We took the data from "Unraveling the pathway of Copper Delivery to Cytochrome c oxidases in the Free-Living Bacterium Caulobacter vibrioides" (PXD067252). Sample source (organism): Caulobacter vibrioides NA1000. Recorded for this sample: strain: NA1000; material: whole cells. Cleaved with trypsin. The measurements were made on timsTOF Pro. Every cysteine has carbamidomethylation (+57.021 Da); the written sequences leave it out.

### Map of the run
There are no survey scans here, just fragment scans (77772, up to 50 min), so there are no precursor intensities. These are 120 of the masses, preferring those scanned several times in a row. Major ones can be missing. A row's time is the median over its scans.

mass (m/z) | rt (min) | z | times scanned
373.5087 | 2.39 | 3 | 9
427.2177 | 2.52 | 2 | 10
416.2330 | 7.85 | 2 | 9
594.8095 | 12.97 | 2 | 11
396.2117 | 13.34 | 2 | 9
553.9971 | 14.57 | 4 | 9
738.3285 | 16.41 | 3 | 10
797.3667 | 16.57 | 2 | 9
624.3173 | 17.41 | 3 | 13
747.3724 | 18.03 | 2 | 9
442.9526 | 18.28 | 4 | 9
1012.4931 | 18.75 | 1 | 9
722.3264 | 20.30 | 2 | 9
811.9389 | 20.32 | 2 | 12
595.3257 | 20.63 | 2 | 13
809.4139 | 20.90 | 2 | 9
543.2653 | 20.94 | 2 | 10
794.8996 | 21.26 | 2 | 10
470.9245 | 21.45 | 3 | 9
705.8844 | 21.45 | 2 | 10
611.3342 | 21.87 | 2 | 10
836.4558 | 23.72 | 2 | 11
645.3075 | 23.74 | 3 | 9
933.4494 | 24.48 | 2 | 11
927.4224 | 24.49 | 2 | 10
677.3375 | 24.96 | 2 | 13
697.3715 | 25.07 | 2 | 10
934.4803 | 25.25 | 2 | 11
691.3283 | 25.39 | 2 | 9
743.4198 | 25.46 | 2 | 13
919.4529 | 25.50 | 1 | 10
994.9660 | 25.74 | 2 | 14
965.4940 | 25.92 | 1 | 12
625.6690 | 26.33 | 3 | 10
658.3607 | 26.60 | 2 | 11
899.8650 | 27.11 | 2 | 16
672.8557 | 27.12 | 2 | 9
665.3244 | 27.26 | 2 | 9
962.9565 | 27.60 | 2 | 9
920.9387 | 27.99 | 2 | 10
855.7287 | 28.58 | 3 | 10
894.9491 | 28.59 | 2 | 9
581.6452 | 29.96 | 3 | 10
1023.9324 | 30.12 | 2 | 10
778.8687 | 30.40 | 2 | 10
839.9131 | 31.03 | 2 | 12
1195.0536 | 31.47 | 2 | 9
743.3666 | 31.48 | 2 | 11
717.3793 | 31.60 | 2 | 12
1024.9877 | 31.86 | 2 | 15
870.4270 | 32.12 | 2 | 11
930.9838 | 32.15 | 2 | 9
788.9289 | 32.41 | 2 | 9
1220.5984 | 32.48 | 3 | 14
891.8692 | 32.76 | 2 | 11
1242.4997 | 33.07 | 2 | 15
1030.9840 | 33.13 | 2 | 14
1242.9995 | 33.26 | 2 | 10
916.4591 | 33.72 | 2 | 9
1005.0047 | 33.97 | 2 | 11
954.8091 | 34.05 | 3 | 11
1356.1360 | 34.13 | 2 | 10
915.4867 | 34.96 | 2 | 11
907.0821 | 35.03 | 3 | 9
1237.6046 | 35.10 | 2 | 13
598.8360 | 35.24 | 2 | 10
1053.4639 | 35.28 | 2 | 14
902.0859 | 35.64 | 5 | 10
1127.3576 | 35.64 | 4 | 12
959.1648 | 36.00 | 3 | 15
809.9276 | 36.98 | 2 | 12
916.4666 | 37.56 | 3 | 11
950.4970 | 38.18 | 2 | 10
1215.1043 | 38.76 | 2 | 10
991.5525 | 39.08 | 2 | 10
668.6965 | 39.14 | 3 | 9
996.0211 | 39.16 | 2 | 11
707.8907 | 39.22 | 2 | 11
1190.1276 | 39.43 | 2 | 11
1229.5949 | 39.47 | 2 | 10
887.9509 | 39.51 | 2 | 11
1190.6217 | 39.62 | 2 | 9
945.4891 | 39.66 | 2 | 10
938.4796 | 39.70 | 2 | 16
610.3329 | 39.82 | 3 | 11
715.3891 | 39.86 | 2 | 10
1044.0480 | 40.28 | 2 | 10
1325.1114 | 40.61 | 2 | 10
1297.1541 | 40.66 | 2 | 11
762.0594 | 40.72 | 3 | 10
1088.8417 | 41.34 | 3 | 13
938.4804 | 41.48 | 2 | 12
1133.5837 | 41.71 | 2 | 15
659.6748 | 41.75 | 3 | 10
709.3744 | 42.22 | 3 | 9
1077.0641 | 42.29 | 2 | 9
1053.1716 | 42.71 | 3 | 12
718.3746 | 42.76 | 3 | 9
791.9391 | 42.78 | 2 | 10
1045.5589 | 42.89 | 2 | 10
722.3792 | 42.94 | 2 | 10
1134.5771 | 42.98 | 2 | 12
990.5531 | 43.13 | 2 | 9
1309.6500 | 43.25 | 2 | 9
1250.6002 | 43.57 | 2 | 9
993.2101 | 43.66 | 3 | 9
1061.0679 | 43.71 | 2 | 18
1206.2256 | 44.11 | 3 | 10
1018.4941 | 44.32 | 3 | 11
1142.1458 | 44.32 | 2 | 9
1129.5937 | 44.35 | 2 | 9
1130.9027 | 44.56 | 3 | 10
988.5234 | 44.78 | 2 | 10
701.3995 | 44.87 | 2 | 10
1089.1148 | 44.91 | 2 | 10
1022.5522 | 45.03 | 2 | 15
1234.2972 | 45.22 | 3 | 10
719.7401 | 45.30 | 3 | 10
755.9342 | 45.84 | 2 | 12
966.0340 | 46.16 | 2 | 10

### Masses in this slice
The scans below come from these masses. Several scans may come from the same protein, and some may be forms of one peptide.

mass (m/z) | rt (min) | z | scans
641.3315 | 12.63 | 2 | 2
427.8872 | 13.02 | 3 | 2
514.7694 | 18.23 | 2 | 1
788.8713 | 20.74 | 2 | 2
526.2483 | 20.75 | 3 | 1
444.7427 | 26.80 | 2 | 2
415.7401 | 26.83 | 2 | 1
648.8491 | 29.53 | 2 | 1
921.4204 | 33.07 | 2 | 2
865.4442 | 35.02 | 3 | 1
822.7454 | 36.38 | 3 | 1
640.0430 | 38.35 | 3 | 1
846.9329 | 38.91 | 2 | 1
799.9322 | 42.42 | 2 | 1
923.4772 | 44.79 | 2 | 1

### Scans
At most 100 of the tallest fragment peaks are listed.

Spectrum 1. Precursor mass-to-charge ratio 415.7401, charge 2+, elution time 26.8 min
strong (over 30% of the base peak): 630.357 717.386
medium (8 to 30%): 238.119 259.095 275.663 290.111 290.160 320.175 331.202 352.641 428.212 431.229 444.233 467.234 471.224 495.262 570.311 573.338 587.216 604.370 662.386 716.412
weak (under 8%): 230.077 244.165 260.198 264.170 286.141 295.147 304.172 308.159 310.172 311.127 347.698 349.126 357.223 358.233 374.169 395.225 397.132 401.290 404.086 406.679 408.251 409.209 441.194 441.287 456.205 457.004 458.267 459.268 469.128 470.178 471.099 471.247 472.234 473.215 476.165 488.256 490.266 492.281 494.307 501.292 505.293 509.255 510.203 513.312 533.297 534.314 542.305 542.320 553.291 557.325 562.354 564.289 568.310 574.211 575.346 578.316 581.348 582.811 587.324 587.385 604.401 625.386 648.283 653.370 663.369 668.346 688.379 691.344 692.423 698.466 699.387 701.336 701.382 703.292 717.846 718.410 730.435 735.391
Assigned peaks:
ion	m/z
GGD internal	230.077
GDL internal	286.141
y3	401.290
y5	573.338
y6	630.357
y7-18	699.387
y7	717.386
Peptide call: LSGGDLIR, 0.90
Source protein: Two-component receiver domain protein (CCNA_03395, A0A0H3CD58)

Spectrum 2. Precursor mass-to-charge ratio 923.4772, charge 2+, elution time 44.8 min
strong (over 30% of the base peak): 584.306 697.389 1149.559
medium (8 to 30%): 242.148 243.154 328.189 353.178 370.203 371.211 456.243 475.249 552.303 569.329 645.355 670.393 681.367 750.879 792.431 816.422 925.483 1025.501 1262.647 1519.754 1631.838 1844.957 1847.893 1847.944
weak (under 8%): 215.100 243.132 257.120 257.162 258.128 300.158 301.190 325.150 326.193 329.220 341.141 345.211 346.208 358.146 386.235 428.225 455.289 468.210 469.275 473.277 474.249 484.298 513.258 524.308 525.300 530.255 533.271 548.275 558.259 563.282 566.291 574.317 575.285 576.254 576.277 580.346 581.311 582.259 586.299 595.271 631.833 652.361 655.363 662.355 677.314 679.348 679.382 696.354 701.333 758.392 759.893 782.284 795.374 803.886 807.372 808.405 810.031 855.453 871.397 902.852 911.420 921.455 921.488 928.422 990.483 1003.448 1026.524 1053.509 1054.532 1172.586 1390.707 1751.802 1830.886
Assigned peaks:
ion	m/z
b2	215.100
y2-18	257.162
AVE internal	300.158
b3	328.189
y3	346.208
PME internal	358.146
b4	456.243
VLQQ internal	469.275
y4	475.249
b5-18	566.291
y5	574.317
y10^2	575.285
b5	584.306
y11^2	631.833
y6	645.355
b6-18	679.382
b6	697.389
y13-18^2	750.879
y13^2	759.893
y7	792.431
y14^2	816.422
y8	921.455
b8	925.483
a9	1026.524
b9	1054.532
y10	1149.559
y11	1262.647
y12	1390.707
y14	1631.838
Peptide call: DVLQQLPMEFAVEAQK, 0.99
Source protein: ABC transporter-associated protein SufB (sufB, A0A0H3C9H3)

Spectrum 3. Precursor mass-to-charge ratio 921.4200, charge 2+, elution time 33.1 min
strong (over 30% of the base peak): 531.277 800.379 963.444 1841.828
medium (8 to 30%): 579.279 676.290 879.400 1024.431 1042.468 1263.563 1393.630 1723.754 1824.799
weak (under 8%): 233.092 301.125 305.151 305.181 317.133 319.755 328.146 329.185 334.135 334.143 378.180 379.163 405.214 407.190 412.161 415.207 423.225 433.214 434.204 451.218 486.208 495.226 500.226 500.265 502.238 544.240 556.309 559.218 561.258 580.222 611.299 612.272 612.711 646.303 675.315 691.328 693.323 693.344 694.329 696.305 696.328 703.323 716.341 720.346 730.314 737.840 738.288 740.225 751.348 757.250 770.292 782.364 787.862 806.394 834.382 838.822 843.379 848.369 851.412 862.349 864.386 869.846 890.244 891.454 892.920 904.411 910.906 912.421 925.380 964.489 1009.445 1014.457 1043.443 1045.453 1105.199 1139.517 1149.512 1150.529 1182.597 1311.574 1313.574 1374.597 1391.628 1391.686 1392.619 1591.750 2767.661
Assigned peaks:
ion	m/z
b2-18	233.092
y3	305.181
TVQ internal	329.185
b3-18	334.143
a4	423.225
b4-18	433.214
b4	451.218
y5	531.277
b5-18	561.258
b5	579.279
y6	646.303
b6-18	675.315
b6-17	676.290
b6	693.323
y12^2	696.305
y7	703.323
y8-18	782.364
y14-17^2	787.862
y8	800.379
b7	879.400
prec-18^2	912.421
y9	963.444
b8	1042.468
b9	1139.517
y10	1149.512
y11	1263.563
b11	1311.574
y12-17	1374.597
y12	1391.628
y14	1591.750
prec	1841.828
Peptide call: YSTVQNWYPGDPETGK, 0.99
Source protein: ABC transporter-associated protein SufB (sufB, A0A0H3C9H3)

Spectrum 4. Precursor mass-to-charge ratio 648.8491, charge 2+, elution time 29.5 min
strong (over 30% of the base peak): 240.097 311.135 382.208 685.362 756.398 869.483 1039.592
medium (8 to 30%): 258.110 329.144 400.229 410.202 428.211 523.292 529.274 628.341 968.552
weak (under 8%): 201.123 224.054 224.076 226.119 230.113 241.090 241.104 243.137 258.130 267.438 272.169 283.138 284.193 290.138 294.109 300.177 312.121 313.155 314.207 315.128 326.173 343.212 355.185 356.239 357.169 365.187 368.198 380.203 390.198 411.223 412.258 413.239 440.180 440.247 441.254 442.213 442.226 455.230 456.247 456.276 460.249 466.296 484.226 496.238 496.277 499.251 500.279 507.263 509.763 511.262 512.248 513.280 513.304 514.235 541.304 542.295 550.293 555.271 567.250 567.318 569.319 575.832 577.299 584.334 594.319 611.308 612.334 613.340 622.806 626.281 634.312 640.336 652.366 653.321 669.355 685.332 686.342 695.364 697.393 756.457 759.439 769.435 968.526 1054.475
Assigned peaks:
ion	m/z
GAP internal	226.119
a2	230.113
b2-18	240.097
b2	258.110
y2	272.169
b3-18	311.135
b3-17	312.121
b3	329.144
y3	343.212
y4	400.229
b4-18	410.202
QAVL internal	412.258
b4	428.211
y5-18	511.262
y5-17	512.248
a5	513.304
b5-18	523.292
y5	529.274
b5	541.304
y12^2	584.334
b6-18	594.319
y6-17	611.308
b6	612.334
y6	628.341
prec-17^2	640.336
b7	669.355
y7	685.362
y8	756.398
y9	869.483
y10	968.552
y11	1039.592
Peptide call: EQAVLAGVEGAPR, 0.99
Source protein: ABC transporter-associated protein SufB (sufB, A0A0H3C9H3)

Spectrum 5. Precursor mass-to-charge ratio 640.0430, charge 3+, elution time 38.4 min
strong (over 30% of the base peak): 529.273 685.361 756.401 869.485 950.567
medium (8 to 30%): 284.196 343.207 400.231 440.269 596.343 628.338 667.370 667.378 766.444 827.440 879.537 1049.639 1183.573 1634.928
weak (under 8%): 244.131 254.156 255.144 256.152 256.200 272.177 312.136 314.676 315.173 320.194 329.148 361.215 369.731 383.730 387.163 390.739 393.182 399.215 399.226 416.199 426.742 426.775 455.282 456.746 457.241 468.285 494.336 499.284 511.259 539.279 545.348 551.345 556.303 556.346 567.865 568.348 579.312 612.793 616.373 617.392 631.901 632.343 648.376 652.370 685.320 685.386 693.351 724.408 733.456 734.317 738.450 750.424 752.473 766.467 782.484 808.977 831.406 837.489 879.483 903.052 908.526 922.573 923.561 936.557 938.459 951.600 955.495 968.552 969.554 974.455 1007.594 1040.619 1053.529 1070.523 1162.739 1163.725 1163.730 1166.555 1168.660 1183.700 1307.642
Against scan 4, the neutral mass is about 621.42 Da heavier. Recurring here: that scan's y3, y4, y5, y6, y7, y8, y9 and y10. Moved by the same mass: scan 4's b2 to 879.537 (b8 here), b3 to 950.567 (b9 here), b4 to 1049.639 (b10 here), b5 to 1162.739 (b11 here).
Assigned peaks:
ion	m/z
y2-17	255.144
a3	256.200
b3	284.196
y6^2	314.676
EQA internal	329.148
y3	343.207
y4	400.231
b8^2	440.269
KEQA internal	457.241
PLKE internal	468.285
b5	494.336
y5-18	511.259
y5	529.273
PLKEQ internal	596.343
b12^2	617.392
y6	628.338
PLKEQA internal	667.378
y7	685.361
b7-18	733.456
y8	756.401
y9	869.485
b8	879.537
a9	922.573
b9	950.567
y10	968.552
y10 isotope	969.554
b10	1049.639
b11	1162.739
y16	1634.928
Peptide call: LGIPLKEQAVLAGVEGAPR, 0.99
Source protein: ABC transporter-associated protein SufB (sufB, A0A0H3C9H3)

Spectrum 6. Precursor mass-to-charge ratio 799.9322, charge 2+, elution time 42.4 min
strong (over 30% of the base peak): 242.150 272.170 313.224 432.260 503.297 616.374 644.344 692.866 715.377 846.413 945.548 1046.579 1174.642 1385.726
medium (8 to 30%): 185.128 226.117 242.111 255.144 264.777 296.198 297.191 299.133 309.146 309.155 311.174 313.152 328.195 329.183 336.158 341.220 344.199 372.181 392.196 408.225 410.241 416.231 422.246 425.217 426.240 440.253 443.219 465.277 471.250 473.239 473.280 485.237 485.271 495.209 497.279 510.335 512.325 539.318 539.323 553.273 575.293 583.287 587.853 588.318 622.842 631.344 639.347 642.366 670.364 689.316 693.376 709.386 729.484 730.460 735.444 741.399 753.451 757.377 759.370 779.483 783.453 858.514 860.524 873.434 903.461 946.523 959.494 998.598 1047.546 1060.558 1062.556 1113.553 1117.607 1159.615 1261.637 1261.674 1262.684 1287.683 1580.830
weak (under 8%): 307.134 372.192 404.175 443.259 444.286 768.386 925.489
Assigned peaks:
ion	m/z
PGA internal	226.117
y2-17	255.144
y2	272.170
GAVT internal	329.183
b5-18	422.246
b5	440.253
y9-18^2	471.250
b6	539.318
y6	644.344
y14^2	692.866
y7	715.377
b8-18	735.444
b8	753.451
y8	846.413
y9	959.494
y10	1060.558
y11	1159.615
y13	1287.683
Peptide call: TLPGAVTLMASAVDPR, 0.99
Source protein: Two-component receiver domain protein (CCNA_03395, A0A0H3CD58)

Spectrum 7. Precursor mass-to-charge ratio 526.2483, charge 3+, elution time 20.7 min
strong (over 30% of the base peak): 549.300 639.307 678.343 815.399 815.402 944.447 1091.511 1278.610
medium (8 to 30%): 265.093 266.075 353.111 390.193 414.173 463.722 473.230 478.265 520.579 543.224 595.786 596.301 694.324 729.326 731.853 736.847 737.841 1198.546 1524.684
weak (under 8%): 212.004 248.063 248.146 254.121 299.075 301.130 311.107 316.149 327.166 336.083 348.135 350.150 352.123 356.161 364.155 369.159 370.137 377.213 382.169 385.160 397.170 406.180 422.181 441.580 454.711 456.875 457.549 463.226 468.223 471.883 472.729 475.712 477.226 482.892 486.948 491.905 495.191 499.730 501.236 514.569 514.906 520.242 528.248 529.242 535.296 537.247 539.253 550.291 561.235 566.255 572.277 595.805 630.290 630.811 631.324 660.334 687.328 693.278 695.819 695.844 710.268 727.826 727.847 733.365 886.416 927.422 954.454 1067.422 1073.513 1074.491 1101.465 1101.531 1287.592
Assigned peaks:
ion	m/z
b4-18	369.159
b4-17	370.137
y3	377.213
y8-18^2	463.722
b5-18	468.223
y8^2	472.729
y4	478.265
prec-18^3	520.242
prec-17^3	520.579
y9-18^2	537.247
FEHE internal	543.224
y5	549.300
y10^2	595.786
y11^2	639.307
y6-18	660.334
y6	678.343
y12-18^2	694.324
y13^2	731.853
y7	815.402
y8-17	927.422
y8	944.447
y9-18	1073.513
y9-17	1074.491
y9	1091.511
Peptide call: NGQSVFEHEATTTR, 0.99
Source protein: ABC transporter-associated protein SufB (sufB, A0A0H3C9H3)

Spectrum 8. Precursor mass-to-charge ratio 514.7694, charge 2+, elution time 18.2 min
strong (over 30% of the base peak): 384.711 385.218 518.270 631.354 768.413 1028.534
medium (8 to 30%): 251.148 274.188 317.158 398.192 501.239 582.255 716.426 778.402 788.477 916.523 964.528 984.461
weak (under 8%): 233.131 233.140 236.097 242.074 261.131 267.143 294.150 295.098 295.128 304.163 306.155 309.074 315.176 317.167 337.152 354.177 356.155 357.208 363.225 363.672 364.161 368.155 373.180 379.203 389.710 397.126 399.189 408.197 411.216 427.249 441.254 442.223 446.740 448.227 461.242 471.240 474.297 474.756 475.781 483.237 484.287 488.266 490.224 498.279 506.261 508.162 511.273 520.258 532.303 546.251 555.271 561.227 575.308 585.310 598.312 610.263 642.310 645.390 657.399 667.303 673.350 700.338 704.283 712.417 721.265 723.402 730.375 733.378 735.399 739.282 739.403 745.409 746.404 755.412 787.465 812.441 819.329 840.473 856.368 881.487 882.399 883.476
Assigned peaks:
ion	m/z
a2	233.131
b2	261.131
y3-17	373.180
y7^2	384.711
b3	398.192
y8^2	441.254
y4	461.242
y5-17	501.239
prec-17^2	506.261
b4	511.273
y5	518.270
y6	631.354
y7	768.413
y8	881.487
prec	1028.534
Peptide call: M[Oxidation]IHLGANTR, 0.99
Source protein: ABC transporter-associated protein SufB (sufB, A0A0H3C9H3)

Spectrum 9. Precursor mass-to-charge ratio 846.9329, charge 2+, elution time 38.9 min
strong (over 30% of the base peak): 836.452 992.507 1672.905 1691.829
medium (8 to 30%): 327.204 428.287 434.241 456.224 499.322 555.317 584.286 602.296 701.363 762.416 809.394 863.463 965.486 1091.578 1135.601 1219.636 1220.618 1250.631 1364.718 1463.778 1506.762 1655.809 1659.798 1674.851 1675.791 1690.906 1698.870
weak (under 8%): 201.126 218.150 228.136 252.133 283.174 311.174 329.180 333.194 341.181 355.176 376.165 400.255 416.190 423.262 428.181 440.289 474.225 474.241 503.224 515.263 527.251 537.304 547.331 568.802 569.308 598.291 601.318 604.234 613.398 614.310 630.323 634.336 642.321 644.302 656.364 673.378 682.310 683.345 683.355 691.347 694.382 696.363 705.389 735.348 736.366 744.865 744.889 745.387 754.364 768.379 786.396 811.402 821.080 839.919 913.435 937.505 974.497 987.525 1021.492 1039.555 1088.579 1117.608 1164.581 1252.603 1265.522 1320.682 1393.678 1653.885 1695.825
Assigned peaks:
ion	m/z
TQV-18 internal	311.174
TQV internal	329.180
y2	333.194
b3-18	355.176
y3	434.241
b4-18	456.224
b4	474.241
SWTQ internal	503.224
WTQV internal	515.263
y4	547.331
b5-18	584.286
y11-18^2	601.318
b5	602.296
b6-18	683.355
b6	701.363
y6	705.389
y7-17	745.387
y7	762.416
y8	863.463
b8-18	913.435
y9-18	974.497
y9	992.507
y10	1091.578
y11	1219.636
y12	1320.682
y13	1506.762
Peptide call: VSWTQVETGSAITWK, 0.99
Source protein: ABC transporter-associated protein SufB (sufB, A0A0H3C9H3)
Apparently also in the isolation window: QVVIDPTGAIVATYDK (2+, m/z 845.46): b2 228.136, b3 327.204, b4 440.289, b5 555.317, y9 937.505, y11 1135.601, y12 1250.631

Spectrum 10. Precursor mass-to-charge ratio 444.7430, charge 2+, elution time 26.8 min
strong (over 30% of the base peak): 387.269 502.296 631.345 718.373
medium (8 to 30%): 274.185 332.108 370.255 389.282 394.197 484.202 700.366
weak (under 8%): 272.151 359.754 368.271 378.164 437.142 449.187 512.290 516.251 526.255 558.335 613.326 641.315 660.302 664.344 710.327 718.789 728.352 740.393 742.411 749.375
Assigned peaks:
ion	m/z
y2	274.185
SED internal	332.108
y3	387.269
b5-18	484.202
y4	502.296
y5-18	613.326
y5	631.345
y6-18	700.366
y6	718.373
Peptide call: GLSEDIVR, 0.99
Source protein: ABC transporter-associated protein SufB (sufB, A0A0H3C9H3)

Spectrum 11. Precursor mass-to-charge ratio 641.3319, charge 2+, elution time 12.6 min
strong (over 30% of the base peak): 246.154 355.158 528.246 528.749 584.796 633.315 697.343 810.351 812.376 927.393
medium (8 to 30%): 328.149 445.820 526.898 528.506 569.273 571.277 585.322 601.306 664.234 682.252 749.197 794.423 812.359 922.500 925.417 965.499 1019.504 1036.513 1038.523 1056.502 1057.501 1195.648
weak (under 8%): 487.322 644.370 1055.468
Assigned peaks:
ion	m/z
y2	246.154
y9^2	528.246
y9^2 isotope	528.749
y5	569.273
y10^2	584.796
b5	585.322
y6	697.343
y7	812.359
y8	927.393
b9	1036.513
y9	1055.468
Peptide call: LLKDDQHADAR, 0.99
Source protein: Two-component receiver domain protein (CCNA_03395, A0A0H3CD58)

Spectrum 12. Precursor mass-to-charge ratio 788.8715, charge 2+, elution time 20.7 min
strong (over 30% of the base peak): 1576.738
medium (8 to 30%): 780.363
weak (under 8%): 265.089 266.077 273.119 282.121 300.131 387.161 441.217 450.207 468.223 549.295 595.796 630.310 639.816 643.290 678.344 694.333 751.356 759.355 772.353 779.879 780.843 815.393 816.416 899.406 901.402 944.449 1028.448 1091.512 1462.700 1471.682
Same neutral mass as scan 7, in a different charge state and at about the same time. Shared peaks include that scan's y5, y6, y7, y8, y9 and y10^2.
Assigned peaks:
ion	m/z
GQS internal	273.119
b3-18	282.121
b3	300.131
b4	387.161
b8^2	450.207
b5-18	468.223
y5	549.295
y10^2	595.796
y11-18^2	630.310
y6	678.344
y12-18^2	694.333
prec-18^2	779.879
prec-17^2	780.363
y7	815.393
b8	899.406
y8	944.449
b9	1028.448
y9	1091.512
y13	1462.700
prec	1576.738
Peptide call: NGQSVFEHEATTTR, 0.99
Source protein: ABC transporter-associated protein SufB (sufB, A0A0H3C9H3)

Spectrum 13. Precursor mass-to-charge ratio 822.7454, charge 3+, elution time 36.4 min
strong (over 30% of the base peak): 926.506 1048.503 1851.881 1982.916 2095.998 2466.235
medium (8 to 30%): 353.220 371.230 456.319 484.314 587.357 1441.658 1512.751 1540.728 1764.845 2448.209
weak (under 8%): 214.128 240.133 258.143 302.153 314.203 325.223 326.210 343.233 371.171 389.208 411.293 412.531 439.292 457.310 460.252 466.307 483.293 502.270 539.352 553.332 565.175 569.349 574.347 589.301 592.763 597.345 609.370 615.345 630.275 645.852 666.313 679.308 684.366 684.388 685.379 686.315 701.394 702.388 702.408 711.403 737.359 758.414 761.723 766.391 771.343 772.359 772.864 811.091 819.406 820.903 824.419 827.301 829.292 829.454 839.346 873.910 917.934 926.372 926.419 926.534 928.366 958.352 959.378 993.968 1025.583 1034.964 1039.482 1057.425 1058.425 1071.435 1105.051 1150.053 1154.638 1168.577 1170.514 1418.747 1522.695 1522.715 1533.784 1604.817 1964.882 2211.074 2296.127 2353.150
Assigned peaks:
ion	m/z
b3-18	240.133
b3	258.143
a4	343.233
b4-18	353.220
b4	371.230
y3	389.208
a5	456.319
y4	460.252
b5-18	466.307
b5	484.314
a6	587.357
b6-18	597.345
b6	615.345
y13^2	645.852
b7-18	684.366
y7	701.394
b7	702.388
y8	758.414
b15^2	819.406
y9	829.454
y17-18^2	873.910
y18-17^2	917.934
y10	926.506
y11	1025.583
y20^2	1048.503
y21^2	1105.051
y23-17^2	1168.577
y14	1418.747
b13	1441.658
b14-18	1522.715
y15	1533.784
b14	1540.728
y16	1604.817
y17	1764.845
y18	1851.881
y19-18	1964.882
y19	1982.916
y20	2095.998
y22	2296.127
y23	2353.150
prec	2466.235
Peptide call: LGSLIMSCADQHQVPAGGALAVDR, 0.99
Source protein: Methylenetetrahydrofolate--tRNA-(uracil-5-)-methyltransferase TrmFO (trmFO, Q9A566)

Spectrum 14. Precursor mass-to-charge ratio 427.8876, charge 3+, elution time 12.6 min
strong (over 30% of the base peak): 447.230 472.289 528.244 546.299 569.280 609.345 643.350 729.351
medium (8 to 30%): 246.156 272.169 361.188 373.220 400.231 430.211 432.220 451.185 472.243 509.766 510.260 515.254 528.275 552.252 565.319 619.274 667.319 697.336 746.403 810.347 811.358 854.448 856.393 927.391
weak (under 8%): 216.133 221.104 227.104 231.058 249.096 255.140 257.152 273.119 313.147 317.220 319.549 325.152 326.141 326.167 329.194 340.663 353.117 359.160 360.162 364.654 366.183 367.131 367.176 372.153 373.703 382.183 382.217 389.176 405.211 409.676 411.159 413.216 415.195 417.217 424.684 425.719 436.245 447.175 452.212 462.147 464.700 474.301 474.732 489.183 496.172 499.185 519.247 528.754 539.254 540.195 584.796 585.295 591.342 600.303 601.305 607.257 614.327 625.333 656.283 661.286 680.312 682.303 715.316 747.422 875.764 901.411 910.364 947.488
The same neutral mass as scan 11, in a different charge state and at about the same time. Recurring here: that scan's y2, y5, y6, y8, y9^2 and y10^2.
Assigned peaks:
ion	m/z
y2	246.156
y6-17^2	340.663
y3	361.188
y4-17	415.195
b7-17^2	417.217
b7^2	425.719
y4	432.220
y9-18^2	519.247
y9^2	528.244
y5-17	552.252
y5	569.280
y10^2	584.796
y10^2 isotope	585.295
y6-17	680.312
y6	697.336
y8-17	910.364
y8	927.391
Peptide call: LLKDDQHADAR, 0.99
Source protein: Two-component receiver domain protein (CCNA_03395, A0A0H3CD58)

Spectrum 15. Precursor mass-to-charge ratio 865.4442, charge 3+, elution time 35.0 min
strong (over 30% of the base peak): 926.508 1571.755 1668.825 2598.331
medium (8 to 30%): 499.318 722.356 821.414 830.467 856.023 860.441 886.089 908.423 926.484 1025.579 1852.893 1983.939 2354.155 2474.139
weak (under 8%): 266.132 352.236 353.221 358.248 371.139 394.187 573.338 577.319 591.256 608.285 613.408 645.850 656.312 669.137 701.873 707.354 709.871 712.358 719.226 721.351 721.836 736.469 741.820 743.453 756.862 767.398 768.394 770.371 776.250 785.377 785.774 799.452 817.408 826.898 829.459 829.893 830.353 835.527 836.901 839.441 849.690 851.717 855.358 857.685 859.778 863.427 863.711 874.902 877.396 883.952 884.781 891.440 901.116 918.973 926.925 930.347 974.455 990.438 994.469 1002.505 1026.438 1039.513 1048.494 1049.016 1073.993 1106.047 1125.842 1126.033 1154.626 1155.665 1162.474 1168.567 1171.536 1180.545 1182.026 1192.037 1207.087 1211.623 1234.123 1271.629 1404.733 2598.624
Against scan 13, the neutral mass is about 128.10 Da heavier. Shared peaks include scan 13's y9, y10, y11, y13^2 and y20^2. Moved by the same mass: that scan's b4 to 499.318 (b5 here), b6 to 743.453 (b7 here), b7 to 830.467 (b8 here), b14 to 1668.825 (b15 here).
Assigned peaks:
ion	m/z
QHQ internal	394.187
b5	499.318
y5	573.338
y12^2	577.319
y13^2	645.850
y14^2	709.871
b13-18^2	712.358
b13^2	721.351
b7	743.453
y15^2	767.398
b14^2	785.377
y9	829.459
b8	830.467
prec-17^3	859.778
b17^2	918.973
y10	926.508
b20-18^2	1002.505
y11	1025.579
y20-18^2	1039.513
y20^2	1048.494
y23-17^2	1168.567
b15	1668.825
Peptide call: KLGSLIMSCADQHQVPAGGALAVDR, 0.99
Source protein: Methylenetetrahydrofolate--tRNA-(uracil-5-)-methyltransferase TrmFO (trmFO, Q9A566)

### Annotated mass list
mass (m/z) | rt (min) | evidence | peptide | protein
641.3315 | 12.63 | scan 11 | LLKDDQHADAR | Two-component receiver domain protein (A0A0H3CD58)
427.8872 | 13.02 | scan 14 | LLKDDQHADAR | Two-component receiver domain protein (A0A0H3CD58)
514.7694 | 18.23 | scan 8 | M[Oxidation]IHLGANTR | sufB
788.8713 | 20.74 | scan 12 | NGQSVFEHEATTTR | sufB
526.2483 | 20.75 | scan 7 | NGQSVFEHEATTTR | sufB
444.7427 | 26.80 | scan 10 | GLSEDIVR | sufB
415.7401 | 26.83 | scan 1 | LSGGDLIR | Two-component receiver domain protein (A0A0H3CD58)
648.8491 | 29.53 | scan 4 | EQAVLAGVEGAPR | sufB
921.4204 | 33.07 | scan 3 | YSTVQNWYPGDPETGK | sufB
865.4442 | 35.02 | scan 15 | KLGSLIMSCADQHQVPAGGALAVDR | trmFO
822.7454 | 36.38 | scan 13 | LGSLIMSCADQHQVPAGGALAVDR | trmFO
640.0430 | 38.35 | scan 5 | LGIPLKEQAVLAGVEGAPR | sufB
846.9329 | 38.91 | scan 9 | VSWTQVETGSAITWK | sufB
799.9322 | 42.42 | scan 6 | TLPGAVTLMASAVDPR | Two-component receiver domain protein (A0A0H3CD58)
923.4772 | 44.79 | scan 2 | DVLQQLPMEFAVEAQK | sufB

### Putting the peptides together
- Scans 1, 6, 11 and 14: 3 peptides of Two-component receiver domain protein (CCNA_03395, A0A0H3CD58). These scans cover residues 58-65 and 70-96 of its 119 residues.
- Scans 2, 3, 4, 5, 7, 8, 9, 10 and 12: 8 peptides of ABC transporter-associated protein SufB (sufB, A0A0H3C9H3). These scans cover residues 33-40, 113-131, 273-288, 308-322, 355-363, 420-433 and 463-478 of its 489 residues.
- Scans 13 and 15: 2 peptides of Methylenetetrahydrofolate--tRNA-(uracil-5-)-methyltransferase TrmFO (trmFO, Q9A566). These scans cover residues 85-109 of its 474 residues.